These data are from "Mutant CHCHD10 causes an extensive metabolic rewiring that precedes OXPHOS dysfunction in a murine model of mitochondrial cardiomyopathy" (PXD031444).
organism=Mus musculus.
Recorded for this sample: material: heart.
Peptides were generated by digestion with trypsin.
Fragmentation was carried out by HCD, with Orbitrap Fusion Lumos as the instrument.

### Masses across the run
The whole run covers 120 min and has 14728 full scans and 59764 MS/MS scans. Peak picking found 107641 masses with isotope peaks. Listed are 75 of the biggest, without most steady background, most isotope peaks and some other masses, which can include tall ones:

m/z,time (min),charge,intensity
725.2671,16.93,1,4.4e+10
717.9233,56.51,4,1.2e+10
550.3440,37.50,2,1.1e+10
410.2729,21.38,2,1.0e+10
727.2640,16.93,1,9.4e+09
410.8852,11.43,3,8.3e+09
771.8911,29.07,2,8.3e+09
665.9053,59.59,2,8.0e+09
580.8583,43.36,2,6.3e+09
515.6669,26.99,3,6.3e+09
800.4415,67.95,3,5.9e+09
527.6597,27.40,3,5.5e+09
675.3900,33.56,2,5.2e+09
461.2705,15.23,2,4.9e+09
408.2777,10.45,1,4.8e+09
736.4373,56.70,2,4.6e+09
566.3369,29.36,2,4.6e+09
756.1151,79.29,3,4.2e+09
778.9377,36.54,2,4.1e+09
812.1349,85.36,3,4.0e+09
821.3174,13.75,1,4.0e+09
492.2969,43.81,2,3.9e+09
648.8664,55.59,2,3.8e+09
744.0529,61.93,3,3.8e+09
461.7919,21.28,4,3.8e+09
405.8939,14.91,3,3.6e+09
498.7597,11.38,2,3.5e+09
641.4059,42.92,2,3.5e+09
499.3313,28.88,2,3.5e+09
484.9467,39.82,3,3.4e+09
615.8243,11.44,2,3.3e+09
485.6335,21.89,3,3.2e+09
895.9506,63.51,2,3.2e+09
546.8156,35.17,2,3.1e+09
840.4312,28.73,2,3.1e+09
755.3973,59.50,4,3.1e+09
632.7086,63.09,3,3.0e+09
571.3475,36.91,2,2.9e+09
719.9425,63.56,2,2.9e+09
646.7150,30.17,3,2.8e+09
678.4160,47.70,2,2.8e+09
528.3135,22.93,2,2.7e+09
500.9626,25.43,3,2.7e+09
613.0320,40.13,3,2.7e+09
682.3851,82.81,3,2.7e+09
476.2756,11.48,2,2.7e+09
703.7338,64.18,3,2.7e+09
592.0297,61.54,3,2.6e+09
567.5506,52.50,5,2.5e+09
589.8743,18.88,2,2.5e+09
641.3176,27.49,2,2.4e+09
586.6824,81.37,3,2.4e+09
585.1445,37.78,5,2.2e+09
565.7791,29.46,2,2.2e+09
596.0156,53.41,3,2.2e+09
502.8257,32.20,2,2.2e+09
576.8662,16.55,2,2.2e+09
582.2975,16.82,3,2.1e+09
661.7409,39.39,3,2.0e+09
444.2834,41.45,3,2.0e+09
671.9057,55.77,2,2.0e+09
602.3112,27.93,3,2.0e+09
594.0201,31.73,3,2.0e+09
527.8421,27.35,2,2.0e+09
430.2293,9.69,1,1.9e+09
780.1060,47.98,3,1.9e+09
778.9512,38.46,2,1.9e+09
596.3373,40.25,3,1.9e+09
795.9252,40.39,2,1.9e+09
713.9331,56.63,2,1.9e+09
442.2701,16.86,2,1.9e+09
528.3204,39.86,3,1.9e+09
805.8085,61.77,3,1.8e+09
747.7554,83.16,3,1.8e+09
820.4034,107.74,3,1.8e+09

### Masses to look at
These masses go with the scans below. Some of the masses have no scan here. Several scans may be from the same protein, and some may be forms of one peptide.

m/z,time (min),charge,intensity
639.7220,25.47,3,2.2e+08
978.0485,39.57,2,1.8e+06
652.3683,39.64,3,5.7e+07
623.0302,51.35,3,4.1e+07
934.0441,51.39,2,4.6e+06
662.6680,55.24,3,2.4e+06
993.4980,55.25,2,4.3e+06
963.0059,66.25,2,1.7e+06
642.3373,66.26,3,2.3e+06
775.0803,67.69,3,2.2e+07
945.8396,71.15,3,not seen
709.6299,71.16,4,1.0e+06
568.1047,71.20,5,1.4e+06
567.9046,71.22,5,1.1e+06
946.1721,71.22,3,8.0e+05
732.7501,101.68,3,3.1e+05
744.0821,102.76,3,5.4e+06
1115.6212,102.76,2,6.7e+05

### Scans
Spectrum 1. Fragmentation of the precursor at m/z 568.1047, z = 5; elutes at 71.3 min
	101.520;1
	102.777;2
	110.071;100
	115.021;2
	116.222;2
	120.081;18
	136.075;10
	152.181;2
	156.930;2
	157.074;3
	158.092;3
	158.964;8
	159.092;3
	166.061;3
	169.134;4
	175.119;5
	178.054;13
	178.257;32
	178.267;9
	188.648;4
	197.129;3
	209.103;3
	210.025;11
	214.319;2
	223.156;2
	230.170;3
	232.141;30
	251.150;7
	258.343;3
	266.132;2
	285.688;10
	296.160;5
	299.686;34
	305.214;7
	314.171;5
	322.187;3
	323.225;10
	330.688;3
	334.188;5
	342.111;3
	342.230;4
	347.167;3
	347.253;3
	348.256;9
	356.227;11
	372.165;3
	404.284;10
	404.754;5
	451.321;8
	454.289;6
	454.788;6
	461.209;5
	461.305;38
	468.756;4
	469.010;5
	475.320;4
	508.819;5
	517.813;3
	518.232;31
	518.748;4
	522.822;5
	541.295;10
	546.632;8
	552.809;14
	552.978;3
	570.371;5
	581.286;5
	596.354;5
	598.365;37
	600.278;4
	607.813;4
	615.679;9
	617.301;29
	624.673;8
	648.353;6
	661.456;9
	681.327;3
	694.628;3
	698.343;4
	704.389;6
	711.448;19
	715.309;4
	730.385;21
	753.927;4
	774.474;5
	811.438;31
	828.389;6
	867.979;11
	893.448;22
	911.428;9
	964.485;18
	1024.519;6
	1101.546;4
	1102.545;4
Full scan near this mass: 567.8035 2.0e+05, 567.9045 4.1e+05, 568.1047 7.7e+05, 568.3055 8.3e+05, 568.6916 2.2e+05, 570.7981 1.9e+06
Peptide call: [TMTpro]-VGHIPVHFTDVDLHAYIVGNDGR with an M+1 precursor
Estimated confidence: 0.99
Assignments:
175.119 y(1)
232.141 y(2)
347.167 y(3)
461.209 y(4)
518.232 y(5)
617.301 y(6)
730.385 y(7)
893.448 y(8)
964.485 y(9)
1101.546 y(10)
607.813 y(11)^2
404.284 b(1)
461.305 b(2)
598.365 b(3)
299.686 b(3)^2
711.448 b(4)
356.227 b(4)^2
404.754 b(5)^2
454.289 b(6)^2
522.822 b(7)^2
596.354 b(8)^2
704.389 b(10)^2
753.927 b(11)^2
811.438 b(12)^2
541.295 b(12)^3
867.979 b(13)^2
624.673 b(14)^3
648.353 b(15)^3
158.092 y(1)-NH3
600.278 y(6)-NH3
570.371 a(3)
169.134 PV-CO internal
197.129 PV internal
209.103 HA internal
223.156 HI-CO internal
251.150 HI internal
322.187 LHA internal
334.188 PVH internal
372.165 HAY internal
110.071 imm. H
120.081 imm. F
136.075 imm. Y
305.214 intact tag
454.788 b(6)^2 13C
1102.545 y(10) 13C

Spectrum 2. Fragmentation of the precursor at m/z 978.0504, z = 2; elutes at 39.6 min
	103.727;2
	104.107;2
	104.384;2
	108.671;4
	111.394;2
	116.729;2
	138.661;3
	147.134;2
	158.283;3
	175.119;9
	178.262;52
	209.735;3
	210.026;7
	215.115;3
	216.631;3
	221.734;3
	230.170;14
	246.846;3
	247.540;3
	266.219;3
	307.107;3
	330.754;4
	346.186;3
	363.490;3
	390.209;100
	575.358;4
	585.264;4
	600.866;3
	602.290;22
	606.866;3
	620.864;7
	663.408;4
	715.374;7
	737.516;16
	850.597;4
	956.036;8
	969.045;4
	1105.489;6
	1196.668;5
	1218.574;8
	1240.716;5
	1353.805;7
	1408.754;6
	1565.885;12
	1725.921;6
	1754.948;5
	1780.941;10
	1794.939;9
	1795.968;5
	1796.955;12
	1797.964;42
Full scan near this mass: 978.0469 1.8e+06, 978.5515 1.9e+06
Peptide call: [TMTpro]-K[TMTpro]LEC[Carbamidomethyl]TLPDGTGR
Estimated confidence: 0.99
Assignments:
175.119 y(1)
390.209 y(4)
602.290 y(6)
715.374 y(7)
1105.489 y(10)
1218.574 y(11)
737.516 b(1)
850.597 b(2)
1240.716 b(5)
1353.805 b(6)
1565.885 b(8)
215.115 y(2)-NH3
585.264 y(6)-NH3
969.045 parent-H2O^2

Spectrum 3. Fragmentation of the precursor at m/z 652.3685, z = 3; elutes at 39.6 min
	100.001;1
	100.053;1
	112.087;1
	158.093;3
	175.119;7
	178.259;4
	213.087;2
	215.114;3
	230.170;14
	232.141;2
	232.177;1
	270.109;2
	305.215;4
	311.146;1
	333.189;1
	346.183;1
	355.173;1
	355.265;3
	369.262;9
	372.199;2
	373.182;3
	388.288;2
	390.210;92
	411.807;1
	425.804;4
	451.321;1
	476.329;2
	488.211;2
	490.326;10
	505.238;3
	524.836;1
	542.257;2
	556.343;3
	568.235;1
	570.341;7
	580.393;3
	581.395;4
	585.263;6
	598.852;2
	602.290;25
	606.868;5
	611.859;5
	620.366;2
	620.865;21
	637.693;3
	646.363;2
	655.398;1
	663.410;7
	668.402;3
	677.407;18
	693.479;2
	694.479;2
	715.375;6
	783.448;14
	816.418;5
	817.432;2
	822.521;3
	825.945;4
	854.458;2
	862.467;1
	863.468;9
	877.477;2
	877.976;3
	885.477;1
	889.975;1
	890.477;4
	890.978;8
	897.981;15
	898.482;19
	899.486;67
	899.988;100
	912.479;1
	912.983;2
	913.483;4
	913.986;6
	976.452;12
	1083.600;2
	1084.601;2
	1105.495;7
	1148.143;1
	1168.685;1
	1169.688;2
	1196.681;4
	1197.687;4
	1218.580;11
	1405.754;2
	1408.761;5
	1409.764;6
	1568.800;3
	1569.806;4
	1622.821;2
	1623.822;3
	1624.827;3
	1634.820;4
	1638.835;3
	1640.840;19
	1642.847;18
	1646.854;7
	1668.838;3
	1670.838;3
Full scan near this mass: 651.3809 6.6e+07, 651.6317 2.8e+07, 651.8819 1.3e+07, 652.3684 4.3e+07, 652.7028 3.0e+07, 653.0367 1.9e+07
The same neutral mass as scan 2, in a different charge state and at about the same time. The peaks in common include that scan's y(1), y(4), y(6), y(7), y(10) and y(11).
Peptide call: [TMTpro]-K[TMTpro]LEC[Carbamidomethyl]TLPDGTGR
Estimated confidence: 0.99
Assignments:
175.119 y(1)
232.141 y(2)
333.189 y(3)
390.210 y(4)
505.238 y(5)
602.290 y(6)
715.375 y(7)
816.418 y(8)
976.452 y(9)
1105.495 y(10)
1218.580 y(11)
369.262 b(1)^2
425.804 b(2)^2
490.326 b(3)^2
570.341 b(4)^2
620.865 b(5)^2
677.407 b(6)^2
783.448 b(8)^2
158.093 y(1)-NH3
215.114 y(2)-NH3
372.199 y(4)-H2O
373.182 y(4)-NH3
488.211 y(5)-NH3
585.263 y(6)-NH3
611.859 b(5)-H2O^2
668.402 b(6)-H2O^2
646.363 parent-H2O^3
213.087 PD internal
270.109 PDG internal
112.087 imm. R-NH3
305.215 intact tag

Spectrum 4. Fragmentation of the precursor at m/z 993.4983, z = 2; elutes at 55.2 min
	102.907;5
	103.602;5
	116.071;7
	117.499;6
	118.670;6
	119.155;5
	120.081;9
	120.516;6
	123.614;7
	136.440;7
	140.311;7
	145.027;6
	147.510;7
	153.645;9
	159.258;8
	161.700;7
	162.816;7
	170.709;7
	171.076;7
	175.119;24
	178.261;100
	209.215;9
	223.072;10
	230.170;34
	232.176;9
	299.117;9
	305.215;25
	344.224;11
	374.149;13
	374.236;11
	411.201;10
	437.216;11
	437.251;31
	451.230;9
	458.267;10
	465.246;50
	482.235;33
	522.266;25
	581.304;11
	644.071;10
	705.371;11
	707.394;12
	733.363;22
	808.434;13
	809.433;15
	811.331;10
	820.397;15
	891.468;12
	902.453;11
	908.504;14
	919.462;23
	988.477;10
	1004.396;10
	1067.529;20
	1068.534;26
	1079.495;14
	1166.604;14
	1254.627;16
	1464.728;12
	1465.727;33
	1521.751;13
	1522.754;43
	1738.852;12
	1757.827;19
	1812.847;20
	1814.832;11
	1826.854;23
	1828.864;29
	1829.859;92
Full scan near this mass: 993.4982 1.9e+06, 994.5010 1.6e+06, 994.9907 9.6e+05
Peptide call: [TMTpro]-C[Carbamidomethyl]GPNSVC[Carbamidomethyl]VNLVGSYR
Estimated confidence: 0.99
Assignments:
175.119 y(1)
482.235 y(4)
581.304 y(5)
808.434 y(7)
1067.529 y(9)
1166.604 y(10)
1464.728 y(13)
1521.751 y(14)
465.246 b(1)
522.266 b(2)
733.363 b(4)
820.397 b(5)
919.462 b(6)
1079.495 b(7)
437.251 a(1)
705.371 a(4)
891.468 a(6)
374.149 C[Carbamidomethyl]VN internal
305.215 intact tag
1068.534 y(9) 13C

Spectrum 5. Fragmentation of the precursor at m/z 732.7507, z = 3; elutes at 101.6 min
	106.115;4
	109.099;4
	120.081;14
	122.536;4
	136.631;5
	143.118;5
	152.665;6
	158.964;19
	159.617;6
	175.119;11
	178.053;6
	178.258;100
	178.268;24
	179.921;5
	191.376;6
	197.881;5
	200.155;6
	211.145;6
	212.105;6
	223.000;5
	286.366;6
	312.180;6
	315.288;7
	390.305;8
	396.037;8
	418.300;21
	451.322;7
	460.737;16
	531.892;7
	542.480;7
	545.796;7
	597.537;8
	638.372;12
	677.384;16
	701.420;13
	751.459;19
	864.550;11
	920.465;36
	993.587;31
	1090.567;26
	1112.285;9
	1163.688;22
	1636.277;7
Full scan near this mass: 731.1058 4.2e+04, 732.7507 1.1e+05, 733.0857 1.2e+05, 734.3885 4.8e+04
Peptide call: [TMTpro]-IGSDQDLGIELLNVLHR
Estimated confidence: 0.99
Assignments:
175.119 y(1)
312.180 y(2)
638.372 y(5)
751.459 y(6)
864.550 y(7)
993.587 y(8)
1163.688 y(10)
418.300 b(1)
677.384 b(4)
920.465 b(6)
1090.567 b(8)
390.305 a(1)

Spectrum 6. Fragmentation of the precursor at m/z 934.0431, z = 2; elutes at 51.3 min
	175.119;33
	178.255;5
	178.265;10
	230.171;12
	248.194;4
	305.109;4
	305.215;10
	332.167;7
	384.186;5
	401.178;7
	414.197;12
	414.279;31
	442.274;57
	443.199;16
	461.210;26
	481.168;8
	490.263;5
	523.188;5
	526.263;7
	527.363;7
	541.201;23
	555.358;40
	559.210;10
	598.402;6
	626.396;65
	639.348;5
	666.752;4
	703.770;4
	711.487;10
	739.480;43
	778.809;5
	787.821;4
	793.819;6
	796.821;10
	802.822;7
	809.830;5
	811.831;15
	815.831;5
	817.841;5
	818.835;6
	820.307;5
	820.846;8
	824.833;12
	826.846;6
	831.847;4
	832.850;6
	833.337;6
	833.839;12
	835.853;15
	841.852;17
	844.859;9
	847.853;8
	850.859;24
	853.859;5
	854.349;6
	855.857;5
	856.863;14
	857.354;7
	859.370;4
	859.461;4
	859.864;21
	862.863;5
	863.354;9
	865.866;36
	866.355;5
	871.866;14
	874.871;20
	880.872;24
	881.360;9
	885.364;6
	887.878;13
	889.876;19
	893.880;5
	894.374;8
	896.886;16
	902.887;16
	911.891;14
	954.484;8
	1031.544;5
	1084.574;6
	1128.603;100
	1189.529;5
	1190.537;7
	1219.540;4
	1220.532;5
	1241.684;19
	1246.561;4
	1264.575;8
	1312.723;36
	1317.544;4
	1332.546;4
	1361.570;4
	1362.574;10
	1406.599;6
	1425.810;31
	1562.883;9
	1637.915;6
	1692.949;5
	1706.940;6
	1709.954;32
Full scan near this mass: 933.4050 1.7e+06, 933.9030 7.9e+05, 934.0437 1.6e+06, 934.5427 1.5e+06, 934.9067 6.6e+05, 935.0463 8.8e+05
Peptide call: [TMTpro]-HLAIPATQQLTVDR
Estimated confidence: 0.99
Assignments:
175.119 y(1)
490.263 y(4)
859.461 y(7)
1031.544 y(9)
1128.603 y(10)
1241.684 y(11)
1312.723 y(12)
1425.810 y(13)
442.274 b(1)
555.358 b(2)
626.396 b(3)
739.480 b(4)
1692.949 b(13)
414.279 a(1)
527.363 a(2)
598.402 a(3)
711.487 a(4)
526.263 PATQQ internal
639.348 PATQQL internal
305.215 intact tag

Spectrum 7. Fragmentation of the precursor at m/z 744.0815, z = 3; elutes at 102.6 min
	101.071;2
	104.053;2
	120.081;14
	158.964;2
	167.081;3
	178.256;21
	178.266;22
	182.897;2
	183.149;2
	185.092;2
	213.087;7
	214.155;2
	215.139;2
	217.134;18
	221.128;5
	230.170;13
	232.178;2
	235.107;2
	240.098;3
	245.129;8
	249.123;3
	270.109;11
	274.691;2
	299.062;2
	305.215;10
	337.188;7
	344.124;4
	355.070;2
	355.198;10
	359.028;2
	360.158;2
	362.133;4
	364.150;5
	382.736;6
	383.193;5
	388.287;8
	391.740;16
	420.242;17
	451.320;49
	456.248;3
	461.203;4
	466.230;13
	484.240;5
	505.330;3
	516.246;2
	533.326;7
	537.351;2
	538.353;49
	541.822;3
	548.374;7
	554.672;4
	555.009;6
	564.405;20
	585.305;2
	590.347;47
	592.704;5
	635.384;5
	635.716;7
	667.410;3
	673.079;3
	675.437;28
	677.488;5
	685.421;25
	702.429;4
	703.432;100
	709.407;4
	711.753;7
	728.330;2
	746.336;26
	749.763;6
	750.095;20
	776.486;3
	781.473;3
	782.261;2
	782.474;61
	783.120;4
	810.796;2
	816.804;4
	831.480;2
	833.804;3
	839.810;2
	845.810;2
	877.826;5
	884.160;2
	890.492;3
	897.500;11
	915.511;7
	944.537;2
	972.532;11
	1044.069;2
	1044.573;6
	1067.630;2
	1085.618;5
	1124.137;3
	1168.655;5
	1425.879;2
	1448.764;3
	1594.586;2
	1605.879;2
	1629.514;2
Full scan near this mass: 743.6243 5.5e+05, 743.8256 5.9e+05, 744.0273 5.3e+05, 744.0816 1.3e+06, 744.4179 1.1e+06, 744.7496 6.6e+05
Peptide call: [TMTpro]-DIGLPN[Deamidated]GLTFDPFSK[TMTpro]
Estimated confidence: 0.98
Assignments:
451.320 y(1)
538.353 y(2)
685.421 y(3)
782.474 y(4)
391.740 y(4)^2
897.500 y(5)
1044.573 y(6)
420.242 b(1)
533.326 b(2)
590.347 b(3)
703.432 b(4)
915.511 b(6)
972.532 b(7)
1085.618 b(8)
1448.764 b(11)
667.410 y(3)-H2O
382.736 y(4)-H2O^2
1168.655 b(9)-H2O
505.330 a(2)
675.437 a(4)
944.537 a(7)
185.092 PN[Deamidated]-CO internal
213.087 PN[Deamidated] internal
215.139 LT internal
217.134 PF-CO internal
221.128 TF-CO internal
235.107 FS internal
245.129 PF internal
249.123 TF internal
270.109 PN[Deamidated]G internal
360.158 FDP internal
364.150 TFD internal
383.193 GLPN[Deamidated] internal
461.203 TFDP internal
484.240 PN[Deamidated]GLT internal
120.081 imm. F
305.215 intact tag

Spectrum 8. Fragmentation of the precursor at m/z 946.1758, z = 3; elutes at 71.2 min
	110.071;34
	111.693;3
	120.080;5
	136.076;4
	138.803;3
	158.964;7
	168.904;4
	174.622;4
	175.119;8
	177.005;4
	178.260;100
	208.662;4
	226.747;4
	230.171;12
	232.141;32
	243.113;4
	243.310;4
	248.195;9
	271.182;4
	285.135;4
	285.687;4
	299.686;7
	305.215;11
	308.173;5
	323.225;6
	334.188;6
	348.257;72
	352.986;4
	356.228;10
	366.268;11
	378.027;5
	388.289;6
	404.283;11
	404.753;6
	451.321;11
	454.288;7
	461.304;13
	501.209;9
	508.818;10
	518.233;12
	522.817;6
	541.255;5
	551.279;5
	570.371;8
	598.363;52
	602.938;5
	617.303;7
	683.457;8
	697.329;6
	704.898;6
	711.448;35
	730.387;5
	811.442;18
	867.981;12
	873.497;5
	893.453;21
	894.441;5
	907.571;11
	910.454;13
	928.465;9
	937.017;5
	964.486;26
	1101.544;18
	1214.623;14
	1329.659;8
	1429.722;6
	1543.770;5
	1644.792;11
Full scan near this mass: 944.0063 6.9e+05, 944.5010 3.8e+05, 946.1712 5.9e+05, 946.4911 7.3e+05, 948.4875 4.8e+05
Peptide call: [TMTpro]-VGHIPVHFTDVDLHAYIVGNDGR with an M+1 precursor
Estimated confidence: 0.90
Assignments:
175.119 y(1)
232.141 y(2)
518.233 y(5)
617.303 y(6)
730.387 y(7)
893.453 y(8)
964.486 y(9)
1101.544 y(10)
551.279 y(10)^2
1214.623 y(11)
1329.659 y(12)
1543.770 y(14)
1644.792 y(15)
404.283 b(1)
461.304 b(2)
598.363 b(3)
299.686 b(3)^2
711.448 b(4)
356.228 b(4)^2
404.753 b(5)^2
907.571 b(6)
454.288 b(6)^2
522.817 b(7)^2
811.442 b(12)^2
867.981 b(13)^2
501.209 y(5)-NH3
570.371 a(3)
683.457 a(4)
285.135 HF internal
308.173 GHI internal
334.188 PVH internal
697.329 PVHFTD internal
110.071 imm. H
120.080 imm. F
136.076 imm. Y
305.215 intact tag

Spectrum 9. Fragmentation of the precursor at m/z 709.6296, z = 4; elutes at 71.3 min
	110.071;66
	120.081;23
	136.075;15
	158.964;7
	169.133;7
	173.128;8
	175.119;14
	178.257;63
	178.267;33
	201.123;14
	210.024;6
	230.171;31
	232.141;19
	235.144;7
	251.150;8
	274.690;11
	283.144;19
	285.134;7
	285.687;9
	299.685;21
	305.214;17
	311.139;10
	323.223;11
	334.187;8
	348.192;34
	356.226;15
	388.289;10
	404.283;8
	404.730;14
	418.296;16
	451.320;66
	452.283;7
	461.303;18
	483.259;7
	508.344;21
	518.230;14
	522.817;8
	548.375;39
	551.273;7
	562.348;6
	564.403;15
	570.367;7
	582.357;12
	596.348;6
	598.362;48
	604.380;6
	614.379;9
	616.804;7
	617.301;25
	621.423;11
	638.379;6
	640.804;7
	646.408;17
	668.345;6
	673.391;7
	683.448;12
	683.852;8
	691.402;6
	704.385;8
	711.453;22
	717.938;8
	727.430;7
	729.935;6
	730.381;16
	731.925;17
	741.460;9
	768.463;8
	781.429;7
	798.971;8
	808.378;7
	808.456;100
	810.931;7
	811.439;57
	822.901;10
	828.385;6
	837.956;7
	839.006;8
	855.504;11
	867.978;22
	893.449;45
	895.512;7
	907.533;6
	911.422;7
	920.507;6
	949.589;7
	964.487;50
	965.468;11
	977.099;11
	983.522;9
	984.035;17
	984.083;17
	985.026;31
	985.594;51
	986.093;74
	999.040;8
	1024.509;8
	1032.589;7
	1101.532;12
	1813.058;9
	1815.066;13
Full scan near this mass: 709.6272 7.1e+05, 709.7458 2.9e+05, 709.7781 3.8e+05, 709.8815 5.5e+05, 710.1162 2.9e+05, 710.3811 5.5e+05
Peptide call: [TMTpro]-VGHIPVHFTDVDLHAYIVGNDGR
Estimated confidence: 0.99
Assignments:
175.119 y(1)
232.141 y(2)
518.230 y(5)
617.301 y(6)
730.381 y(7)
893.449 y(8)
964.487 y(9)
1101.532 y(10)
551.273 y(10)^2
822.901 y(15)^2
404.283 b(1)
461.303 b(2)
598.362 b(3)
299.685 b(3)^2
711.453 b(4)
356.226 b(4)^2
522.817 b(7)^2
596.348 b(8)^2
704.385 b(10)^2
811.439 b(12)^2
867.978 b(13)^2
570.367 a(3)
683.448 a(4)
334.187 PVH internal
348.192 AYI internal
110.071 imm. H
120.081 imm. F
136.075 imm. Y
305.214 intact tag

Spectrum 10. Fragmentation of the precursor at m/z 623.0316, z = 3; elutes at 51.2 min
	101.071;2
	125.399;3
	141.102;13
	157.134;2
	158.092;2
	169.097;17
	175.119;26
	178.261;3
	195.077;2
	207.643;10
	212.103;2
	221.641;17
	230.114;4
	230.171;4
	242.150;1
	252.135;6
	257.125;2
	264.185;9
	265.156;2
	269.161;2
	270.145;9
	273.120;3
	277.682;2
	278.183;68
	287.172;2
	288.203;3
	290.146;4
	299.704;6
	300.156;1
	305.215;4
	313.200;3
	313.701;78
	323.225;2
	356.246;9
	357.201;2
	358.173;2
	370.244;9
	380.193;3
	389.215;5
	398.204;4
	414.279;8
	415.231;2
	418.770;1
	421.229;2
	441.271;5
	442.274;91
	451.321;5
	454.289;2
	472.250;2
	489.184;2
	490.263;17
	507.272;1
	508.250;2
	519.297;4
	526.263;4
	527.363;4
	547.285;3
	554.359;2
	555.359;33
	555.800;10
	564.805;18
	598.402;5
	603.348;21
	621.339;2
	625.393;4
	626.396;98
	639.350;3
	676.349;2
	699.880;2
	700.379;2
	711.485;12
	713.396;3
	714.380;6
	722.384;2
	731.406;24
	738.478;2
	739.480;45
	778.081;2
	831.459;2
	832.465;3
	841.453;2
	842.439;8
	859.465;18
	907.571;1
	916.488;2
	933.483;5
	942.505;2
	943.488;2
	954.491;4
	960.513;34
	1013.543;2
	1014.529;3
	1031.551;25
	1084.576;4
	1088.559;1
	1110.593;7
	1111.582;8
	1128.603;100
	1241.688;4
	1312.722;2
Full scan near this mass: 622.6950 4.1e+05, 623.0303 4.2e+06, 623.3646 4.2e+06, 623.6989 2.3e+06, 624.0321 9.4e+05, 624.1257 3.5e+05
The same neutral mass as scan 6, in a different charge state and at about the same time. The peaks in common include that scan's b(4), y(1), y(4), y(7), y(9), y(10), y(11) and y(12).
Peptide call: [TMTpro]-HLAIPATQQLTVDR
Estimated confidence: 0.99
Assignments:
175.119 y(1)
290.146 y(2)
389.215 y(3)
490.263 y(4)
603.348 y(5)
731.406 y(6)
859.465 y(7)
960.513 y(8)
1031.551 y(9)
1128.603 y(10)
564.805 y(10)^2
1241.688 y(11)
1312.722 y(12)
442.274 b(1)
221.641 b(1)^2
555.359 b(2)
278.183 b(2)^2
626.396 b(3)
313.701 b(3)^2
739.480 b(4)
370.244 b(4)^2
418.770 b(5)^2
907.571 b(6)
454.289 b(6)^2
158.092 y(1)-NH3
273.120 y(2)-NH3
472.250 y(4)-H2O
714.380 y(6)-NH3
357.201 y(6)-H2O^2
841.453 y(7)-H2O
842.439 y(7)-NH3
421.229 y(7)-H2O^2
942.505 y(8)-H2O
943.488 y(8)-NH3
1013.543 y(9)-H2O
1014.529 y(9)-NH3
507.272 y(9)-H2O^2
1110.593 y(10)-H2O
1111.582 y(10)-NH3
555.800 y(10)-H2O^2
414.279 a(1)
527.363 a(2)
598.402 a(3)
711.485 a(4)
141.102 PA-CO internal
169.097 PA internal
212.103 TQ-H2O internal
230.114 TQ internal
242.150 QL internal
252.135 PAT-H2O internal
257.125 QQ internal
270.145 PAT internal
358.173 TQQ internal
398.204 PATQ internal
526.263 PATQQ internal
639.350 PATQQL internal
101.071 imm. Q
305.215 intact tag

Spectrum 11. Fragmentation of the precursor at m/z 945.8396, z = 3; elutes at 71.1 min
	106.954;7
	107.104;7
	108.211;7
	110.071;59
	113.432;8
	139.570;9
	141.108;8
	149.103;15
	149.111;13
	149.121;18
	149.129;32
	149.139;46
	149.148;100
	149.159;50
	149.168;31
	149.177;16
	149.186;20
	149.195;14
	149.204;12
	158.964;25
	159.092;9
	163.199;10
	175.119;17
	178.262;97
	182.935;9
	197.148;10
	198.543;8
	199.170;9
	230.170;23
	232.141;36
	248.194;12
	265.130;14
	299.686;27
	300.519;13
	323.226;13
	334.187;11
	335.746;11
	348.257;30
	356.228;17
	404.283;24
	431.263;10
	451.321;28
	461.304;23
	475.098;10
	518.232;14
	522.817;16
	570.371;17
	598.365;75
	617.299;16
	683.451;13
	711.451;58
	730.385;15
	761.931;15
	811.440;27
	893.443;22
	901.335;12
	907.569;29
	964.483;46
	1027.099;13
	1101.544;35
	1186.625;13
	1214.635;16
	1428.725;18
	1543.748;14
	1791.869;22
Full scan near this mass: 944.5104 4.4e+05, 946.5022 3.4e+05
Same neutral mass as scan 9, in a different charge state and at about the same time. The peaks in common include that scan's y(1), y(2), y(5), y(6), y(7), y(8), y(9) and y(10).
Peptide call: [TMTpro]-VGHIPVHFTDVDLHAYIVGNDGR
Estimated confidence: 0.99
Assignments:
175.119 y(1)
232.141 y(2)
518.232 y(5)
617.299 y(6)
730.385 y(7)
893.443 y(8)
964.483 y(9)
1101.544 y(10)
1214.635 y(11)
1428.725 y(13)
1543.748 y(14)
1791.869 y(16)
404.283 b(1)
461.304 b(2)
598.365 b(3)
299.686 b(3)^2
711.451 b(4)
356.228 b(4)^2
907.569 b(6)
522.817 b(7)^2
811.440 b(12)^2
570.371 a(3)
683.451 a(4)
334.187 PVH internal
110.071 imm. H

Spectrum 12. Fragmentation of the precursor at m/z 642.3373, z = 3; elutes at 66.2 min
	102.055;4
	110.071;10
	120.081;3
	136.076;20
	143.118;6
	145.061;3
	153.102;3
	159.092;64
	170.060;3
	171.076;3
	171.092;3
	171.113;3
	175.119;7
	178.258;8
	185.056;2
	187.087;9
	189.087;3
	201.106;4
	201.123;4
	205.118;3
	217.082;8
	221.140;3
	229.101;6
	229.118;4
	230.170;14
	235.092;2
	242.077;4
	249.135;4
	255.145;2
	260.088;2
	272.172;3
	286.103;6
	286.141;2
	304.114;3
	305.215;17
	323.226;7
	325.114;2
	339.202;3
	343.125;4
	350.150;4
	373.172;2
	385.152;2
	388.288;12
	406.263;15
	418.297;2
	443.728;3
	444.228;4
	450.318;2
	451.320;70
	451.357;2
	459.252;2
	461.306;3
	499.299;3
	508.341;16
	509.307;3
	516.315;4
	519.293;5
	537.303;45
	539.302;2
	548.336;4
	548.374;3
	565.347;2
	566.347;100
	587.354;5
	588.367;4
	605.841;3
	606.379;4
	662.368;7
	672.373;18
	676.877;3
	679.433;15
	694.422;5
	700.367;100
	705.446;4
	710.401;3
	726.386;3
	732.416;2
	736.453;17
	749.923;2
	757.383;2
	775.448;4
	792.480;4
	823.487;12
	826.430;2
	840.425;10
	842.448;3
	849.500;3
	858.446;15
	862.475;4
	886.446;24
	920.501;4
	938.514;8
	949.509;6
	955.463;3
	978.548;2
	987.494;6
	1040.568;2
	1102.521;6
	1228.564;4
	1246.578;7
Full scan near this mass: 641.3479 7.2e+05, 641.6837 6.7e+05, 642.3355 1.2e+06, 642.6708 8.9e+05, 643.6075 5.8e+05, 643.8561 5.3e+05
Peptide call: [TMTpro]-TMYWTDSGLDK[TMTpro]
Estimated confidence: 0.99
Assignments:
451.320 y(1)
566.347 y(2)
679.433 y(3)
736.453 y(4)
823.487 y(5)
938.514 y(6)
406.263 b(1)
537.303 b(2)
700.367 b(3)
886.446 b(4)
987.494 b(5)
1102.521 b(6)
1246.578 b(8)
548.336 y(2)-H2O
920.501 y(6)-H2O
519.293 b(2)-H2O
1228.564 b(8)-H2O
509.307 a(2)
672.373 a(3)
858.446 a(4)
143.118 GL-CO internal
145.061 SG internal
171.113 GL internal
189.087 TD-CO internal
201.123 LD-CO internal
217.082 TD internal
229.118 LD internal
242.077 DSG-H2O internal
260.088 DSG internal
286.103 TDS-H2O internal
286.141 GLD internal
304.114 TDS internal
350.150 YW internal
373.172 DSGL internal
136.076 imm. Y
159.092 imm. W
305.215 intact tag
Apparently also in the isolation window: [TMTpro]-LTSVSGESSLYNLPR/3 at m/z 643.02, with y(1) 175.119, y(2) 272.172, y(4) 499.299, b(3) 606.379, y(5) 662.368, b(4) 705.446, y(6) 775.448, b(5) 792.480, b(6) 849.500, y(7) 862.475, y(8) 949.509, b(7) 978.548

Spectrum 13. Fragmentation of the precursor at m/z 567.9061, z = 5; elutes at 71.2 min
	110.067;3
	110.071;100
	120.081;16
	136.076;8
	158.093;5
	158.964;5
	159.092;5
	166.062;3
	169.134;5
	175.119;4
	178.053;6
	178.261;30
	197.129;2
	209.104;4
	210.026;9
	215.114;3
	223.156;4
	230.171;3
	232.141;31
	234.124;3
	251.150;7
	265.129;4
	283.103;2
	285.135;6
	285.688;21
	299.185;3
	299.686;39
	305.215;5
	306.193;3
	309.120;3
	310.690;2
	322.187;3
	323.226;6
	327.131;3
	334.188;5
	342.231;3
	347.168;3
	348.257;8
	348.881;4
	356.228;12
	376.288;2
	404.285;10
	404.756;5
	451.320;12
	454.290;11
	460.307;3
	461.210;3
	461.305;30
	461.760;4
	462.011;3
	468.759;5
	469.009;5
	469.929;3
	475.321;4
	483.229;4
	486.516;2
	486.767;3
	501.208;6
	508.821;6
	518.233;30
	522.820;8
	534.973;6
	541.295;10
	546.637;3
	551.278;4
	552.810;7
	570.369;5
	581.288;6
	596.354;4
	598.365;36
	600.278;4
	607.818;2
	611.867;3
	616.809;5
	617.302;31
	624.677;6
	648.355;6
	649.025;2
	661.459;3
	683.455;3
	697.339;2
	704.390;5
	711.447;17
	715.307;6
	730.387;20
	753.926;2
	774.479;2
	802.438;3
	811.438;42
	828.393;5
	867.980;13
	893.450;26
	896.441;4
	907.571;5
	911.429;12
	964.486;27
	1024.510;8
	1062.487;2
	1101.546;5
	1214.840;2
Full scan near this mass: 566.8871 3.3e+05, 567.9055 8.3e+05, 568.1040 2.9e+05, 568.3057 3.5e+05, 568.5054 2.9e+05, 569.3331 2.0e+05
The same neutral mass as scan 11, in a different charge state and at about the same time. The peaks in common include that scan's y(1), y(2), y(5), y(6), y(7), y(8), y(9) and y(10).
Peptide call: [TMTpro]-VGHIPVHFTDVDLHAYIVGNDGR
Estimated confidence: 0.99
Assignments:
175.119 y(1)
232.141 y(2)
347.168 y(3)
461.210 y(4)
518.233 y(5)
617.302 y(6)
730.387 y(7)
893.450 y(8)
964.486 y(9)
1101.546 y(10)
551.278 y(10)^2
607.818 y(11)^2
896.441 y(16)^2
404.285 b(1)
461.305 b(2)
598.365 b(3)
299.686 b(3)^2
711.447 b(4)
356.228 b(4)^2
404.756 b(5)^2
907.571 b(6)
454.290 b(6)^2
522.820 b(7)^2
348.881 b(7)^3
596.354 b(8)^2
704.390 b(10)^2
469.929 b(10)^3
753.926 b(11)^2
811.438 b(12)^2
541.295 b(12)^3
867.980 b(13)^2
624.677 b(14)^3
648.355 b(15)^3
158.093 y(1)-NH3
215.114 y(2)-NH3
501.208 y(5)-NH3
600.278 y(6)-NH3
802.438 b(12)-H2O^2
376.288 a(1)
570.369 a(3)
683.455 a(4)
169.134 PV-CO internal
197.129 PV internal
209.104 HA internal
223.156 HI-CO internal
251.150 HI internal
285.135 HF internal
322.187 LHA internal
334.188 PVH internal
110.071 imm. H
120.081 imm. F
136.076 imm. Y
305.215 intact tag

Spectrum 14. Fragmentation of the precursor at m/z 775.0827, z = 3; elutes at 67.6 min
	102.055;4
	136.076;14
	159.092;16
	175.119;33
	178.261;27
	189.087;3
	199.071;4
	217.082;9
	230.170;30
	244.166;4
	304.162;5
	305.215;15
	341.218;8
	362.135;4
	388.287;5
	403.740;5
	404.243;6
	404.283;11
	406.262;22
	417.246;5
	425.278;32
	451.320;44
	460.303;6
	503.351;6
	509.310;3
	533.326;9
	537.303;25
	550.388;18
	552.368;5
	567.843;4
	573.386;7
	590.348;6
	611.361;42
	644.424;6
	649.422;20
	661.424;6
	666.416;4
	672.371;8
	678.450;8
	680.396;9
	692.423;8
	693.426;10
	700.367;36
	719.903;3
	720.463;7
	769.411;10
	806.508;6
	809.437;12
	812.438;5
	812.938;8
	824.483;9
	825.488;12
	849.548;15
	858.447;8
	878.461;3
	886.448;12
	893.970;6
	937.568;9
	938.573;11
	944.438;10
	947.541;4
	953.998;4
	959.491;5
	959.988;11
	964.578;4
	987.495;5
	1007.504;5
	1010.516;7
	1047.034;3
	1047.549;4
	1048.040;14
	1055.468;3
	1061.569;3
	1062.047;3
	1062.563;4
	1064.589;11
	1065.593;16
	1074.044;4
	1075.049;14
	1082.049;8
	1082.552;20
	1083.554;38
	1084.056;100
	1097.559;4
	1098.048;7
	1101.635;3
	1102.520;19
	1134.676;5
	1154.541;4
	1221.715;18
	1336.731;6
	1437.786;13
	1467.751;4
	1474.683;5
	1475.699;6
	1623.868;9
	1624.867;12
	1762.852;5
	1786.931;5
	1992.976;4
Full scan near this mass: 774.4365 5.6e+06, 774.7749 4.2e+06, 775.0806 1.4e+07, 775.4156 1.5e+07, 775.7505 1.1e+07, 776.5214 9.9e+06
Relative to scan 12, the neutral mass is about 398.24 Da heavier. The peaks in common include scan 12's b(1), b(2), b(3), b(4), b(5) and b(6). Moved by the same mass: scan 12's y(1) to 849.548 (y(4) here), y(2) to 964.578 (y(5) here), y(4) to 1134.676 (y(7) here), y(5) to 1221.715 (y(8) here), y(6) to 1336.731 (y(9) here).
Peptide call: [TMTpro]-TMYWTDSGLDK[TMTpro]IER
Estimated confidence: 0.99
Assignments:
175.119 y(1)
304.162 y(2)
417.246 y(3)
849.548 y(4)
425.278 y(4)^2
964.578 y(5)
1134.676 y(7)
567.843 y(7)^2
1221.715 y(8)
611.361 y(8)^2
1336.731 y(9)
1437.786 y(10)
1623.868 y(11)
812.438 y(11)^2
1786.931 y(12)
893.970 y(12)^2
959.491 y(13)^2
406.262 b(1)
537.303 b(2)
700.367 b(3)
886.448 b(4)
987.495 b(5)
1102.520 b(6)
1474.683 b(10)
953.998 b(11)^2
947.541 y(5)-NH3
509.310 a(2)
672.371 a(3)
858.447 a(4)
769.411 parent-NH3^3
661.424 LDK[TMTpro] internal
102.055 imm. E
136.076 imm. Y
159.092 imm. W
305.215 intact tag
812.938 y(11)^2 13C
959.988 y(13)^2 13C
1624.867 y(11) 13C

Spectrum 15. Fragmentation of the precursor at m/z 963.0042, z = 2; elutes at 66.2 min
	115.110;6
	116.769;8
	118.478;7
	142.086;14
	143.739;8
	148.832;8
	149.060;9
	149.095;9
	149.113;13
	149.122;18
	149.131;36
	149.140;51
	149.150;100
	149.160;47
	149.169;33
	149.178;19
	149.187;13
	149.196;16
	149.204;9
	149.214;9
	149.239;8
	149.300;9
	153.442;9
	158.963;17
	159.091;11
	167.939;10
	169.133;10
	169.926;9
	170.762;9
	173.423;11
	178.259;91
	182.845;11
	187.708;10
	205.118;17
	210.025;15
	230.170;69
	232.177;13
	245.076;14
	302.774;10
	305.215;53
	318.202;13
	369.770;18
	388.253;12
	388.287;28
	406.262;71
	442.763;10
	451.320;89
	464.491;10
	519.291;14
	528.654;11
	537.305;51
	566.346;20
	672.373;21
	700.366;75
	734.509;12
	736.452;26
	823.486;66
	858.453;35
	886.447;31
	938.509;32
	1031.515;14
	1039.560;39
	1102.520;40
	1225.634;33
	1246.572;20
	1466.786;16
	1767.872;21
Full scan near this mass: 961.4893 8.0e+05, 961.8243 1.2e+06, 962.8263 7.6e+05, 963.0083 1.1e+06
Same neutral mass as scan 12, at another charge and at about the same time. Recurring here: that scan's b(4), b(6), b(8), y(1), y(2), y(4), y(5) and y(6).
Peptide call: [TMTpro]-TMYWTDSGLDK[TMTpro]
Estimated confidence: 0.99
Assignments:
451.320 y(1)
566.346 y(2)
736.452 y(4)
823.486 y(5)
938.509 y(6)
1039.560 y(7)
1225.634 y(8)
406.262 b(1)
537.305 b(2)
700.366 b(3)
886.447 b(4)
1102.520 b(6)
1246.572 b(8)
519.291 b(2)-H2O
672.373 a(3)
858.453 a(4)
159.091 imm. W
305.215 intact tag

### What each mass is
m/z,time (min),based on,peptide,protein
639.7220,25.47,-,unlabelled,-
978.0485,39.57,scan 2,[TMTpro]-K[TMTpro]LEC[Carbamidomethyl]TLPDGTGR,Nid2
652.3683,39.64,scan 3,[TMTpro]-K[TMTpro]LEC[Carbamidomethyl]TLPDGTGR,Nid2
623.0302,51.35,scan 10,[TMTpro]-HLAIPATQQLTVDR,Nid2
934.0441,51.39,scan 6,[TMTpro]-HLAIPATQQLTVDR,Nid2
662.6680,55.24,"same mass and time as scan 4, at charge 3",[TMTpro]-C[Carbamidomethyl]GPNSVC[Carbamidomethyl]VNLVGSYR,Nid2
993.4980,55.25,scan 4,[TMTpro]-C[Carbamidomethyl]GPNSVC[Carbamidomethyl]VNLVGSYR,Nid2
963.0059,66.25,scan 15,[TMTpro]-TMYWTDSGLDK[TMTpro],Nid2
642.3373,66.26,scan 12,[TMTpro]-TMYWTDSGLDK[TMTpro],Nid2
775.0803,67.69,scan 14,[TMTpro]-TMYWTDSGLDK[TMTpro]IER,Nid2
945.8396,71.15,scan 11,[TMTpro]-VGHIPVHFTDVDLHAYIVGNDGR,Nid2
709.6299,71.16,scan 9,[TMTpro]-VGHIPVHFTDVDLHAYIVGNDGR,Nid2
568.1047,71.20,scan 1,[TMTpro]-VGHIPVHFTDVDLHAYIVGNDGR with an M+1 precursor,Nid2
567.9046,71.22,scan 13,[TMTpro]-VGHIPVHFTDVDLHAYIVGNDGR,Nid2
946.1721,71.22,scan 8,[TMTpro]-VGHIPVHFTDVDLHAYIVGNDGR with an M+1 precursor,Nid2
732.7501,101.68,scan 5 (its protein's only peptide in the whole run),[TMTpro]-IGSDQDLGIELLNVLHR,Heatr5a (rests on one peptide)
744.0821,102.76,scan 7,[TMTpro]-DIGLPN[Deamidated]GLTFDPFSK[TMTpro],Nid2
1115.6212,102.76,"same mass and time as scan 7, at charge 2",[TMTpro]-DIGLPN[Deamidated]GLTFDPFSK[TMTpro],Nid2

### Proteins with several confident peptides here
- Scans 1, 2, 3, 4, 6, 7, 8, 9, 10, 11, 12, 13, 14 and 15: 7 peptides of Nidogen-2 (Nid2, O88322). These scans cover residues 565-587, 738-751, 835-849, 1227-1240, 1300-1314 and 1325-1336 of its 1403 residues.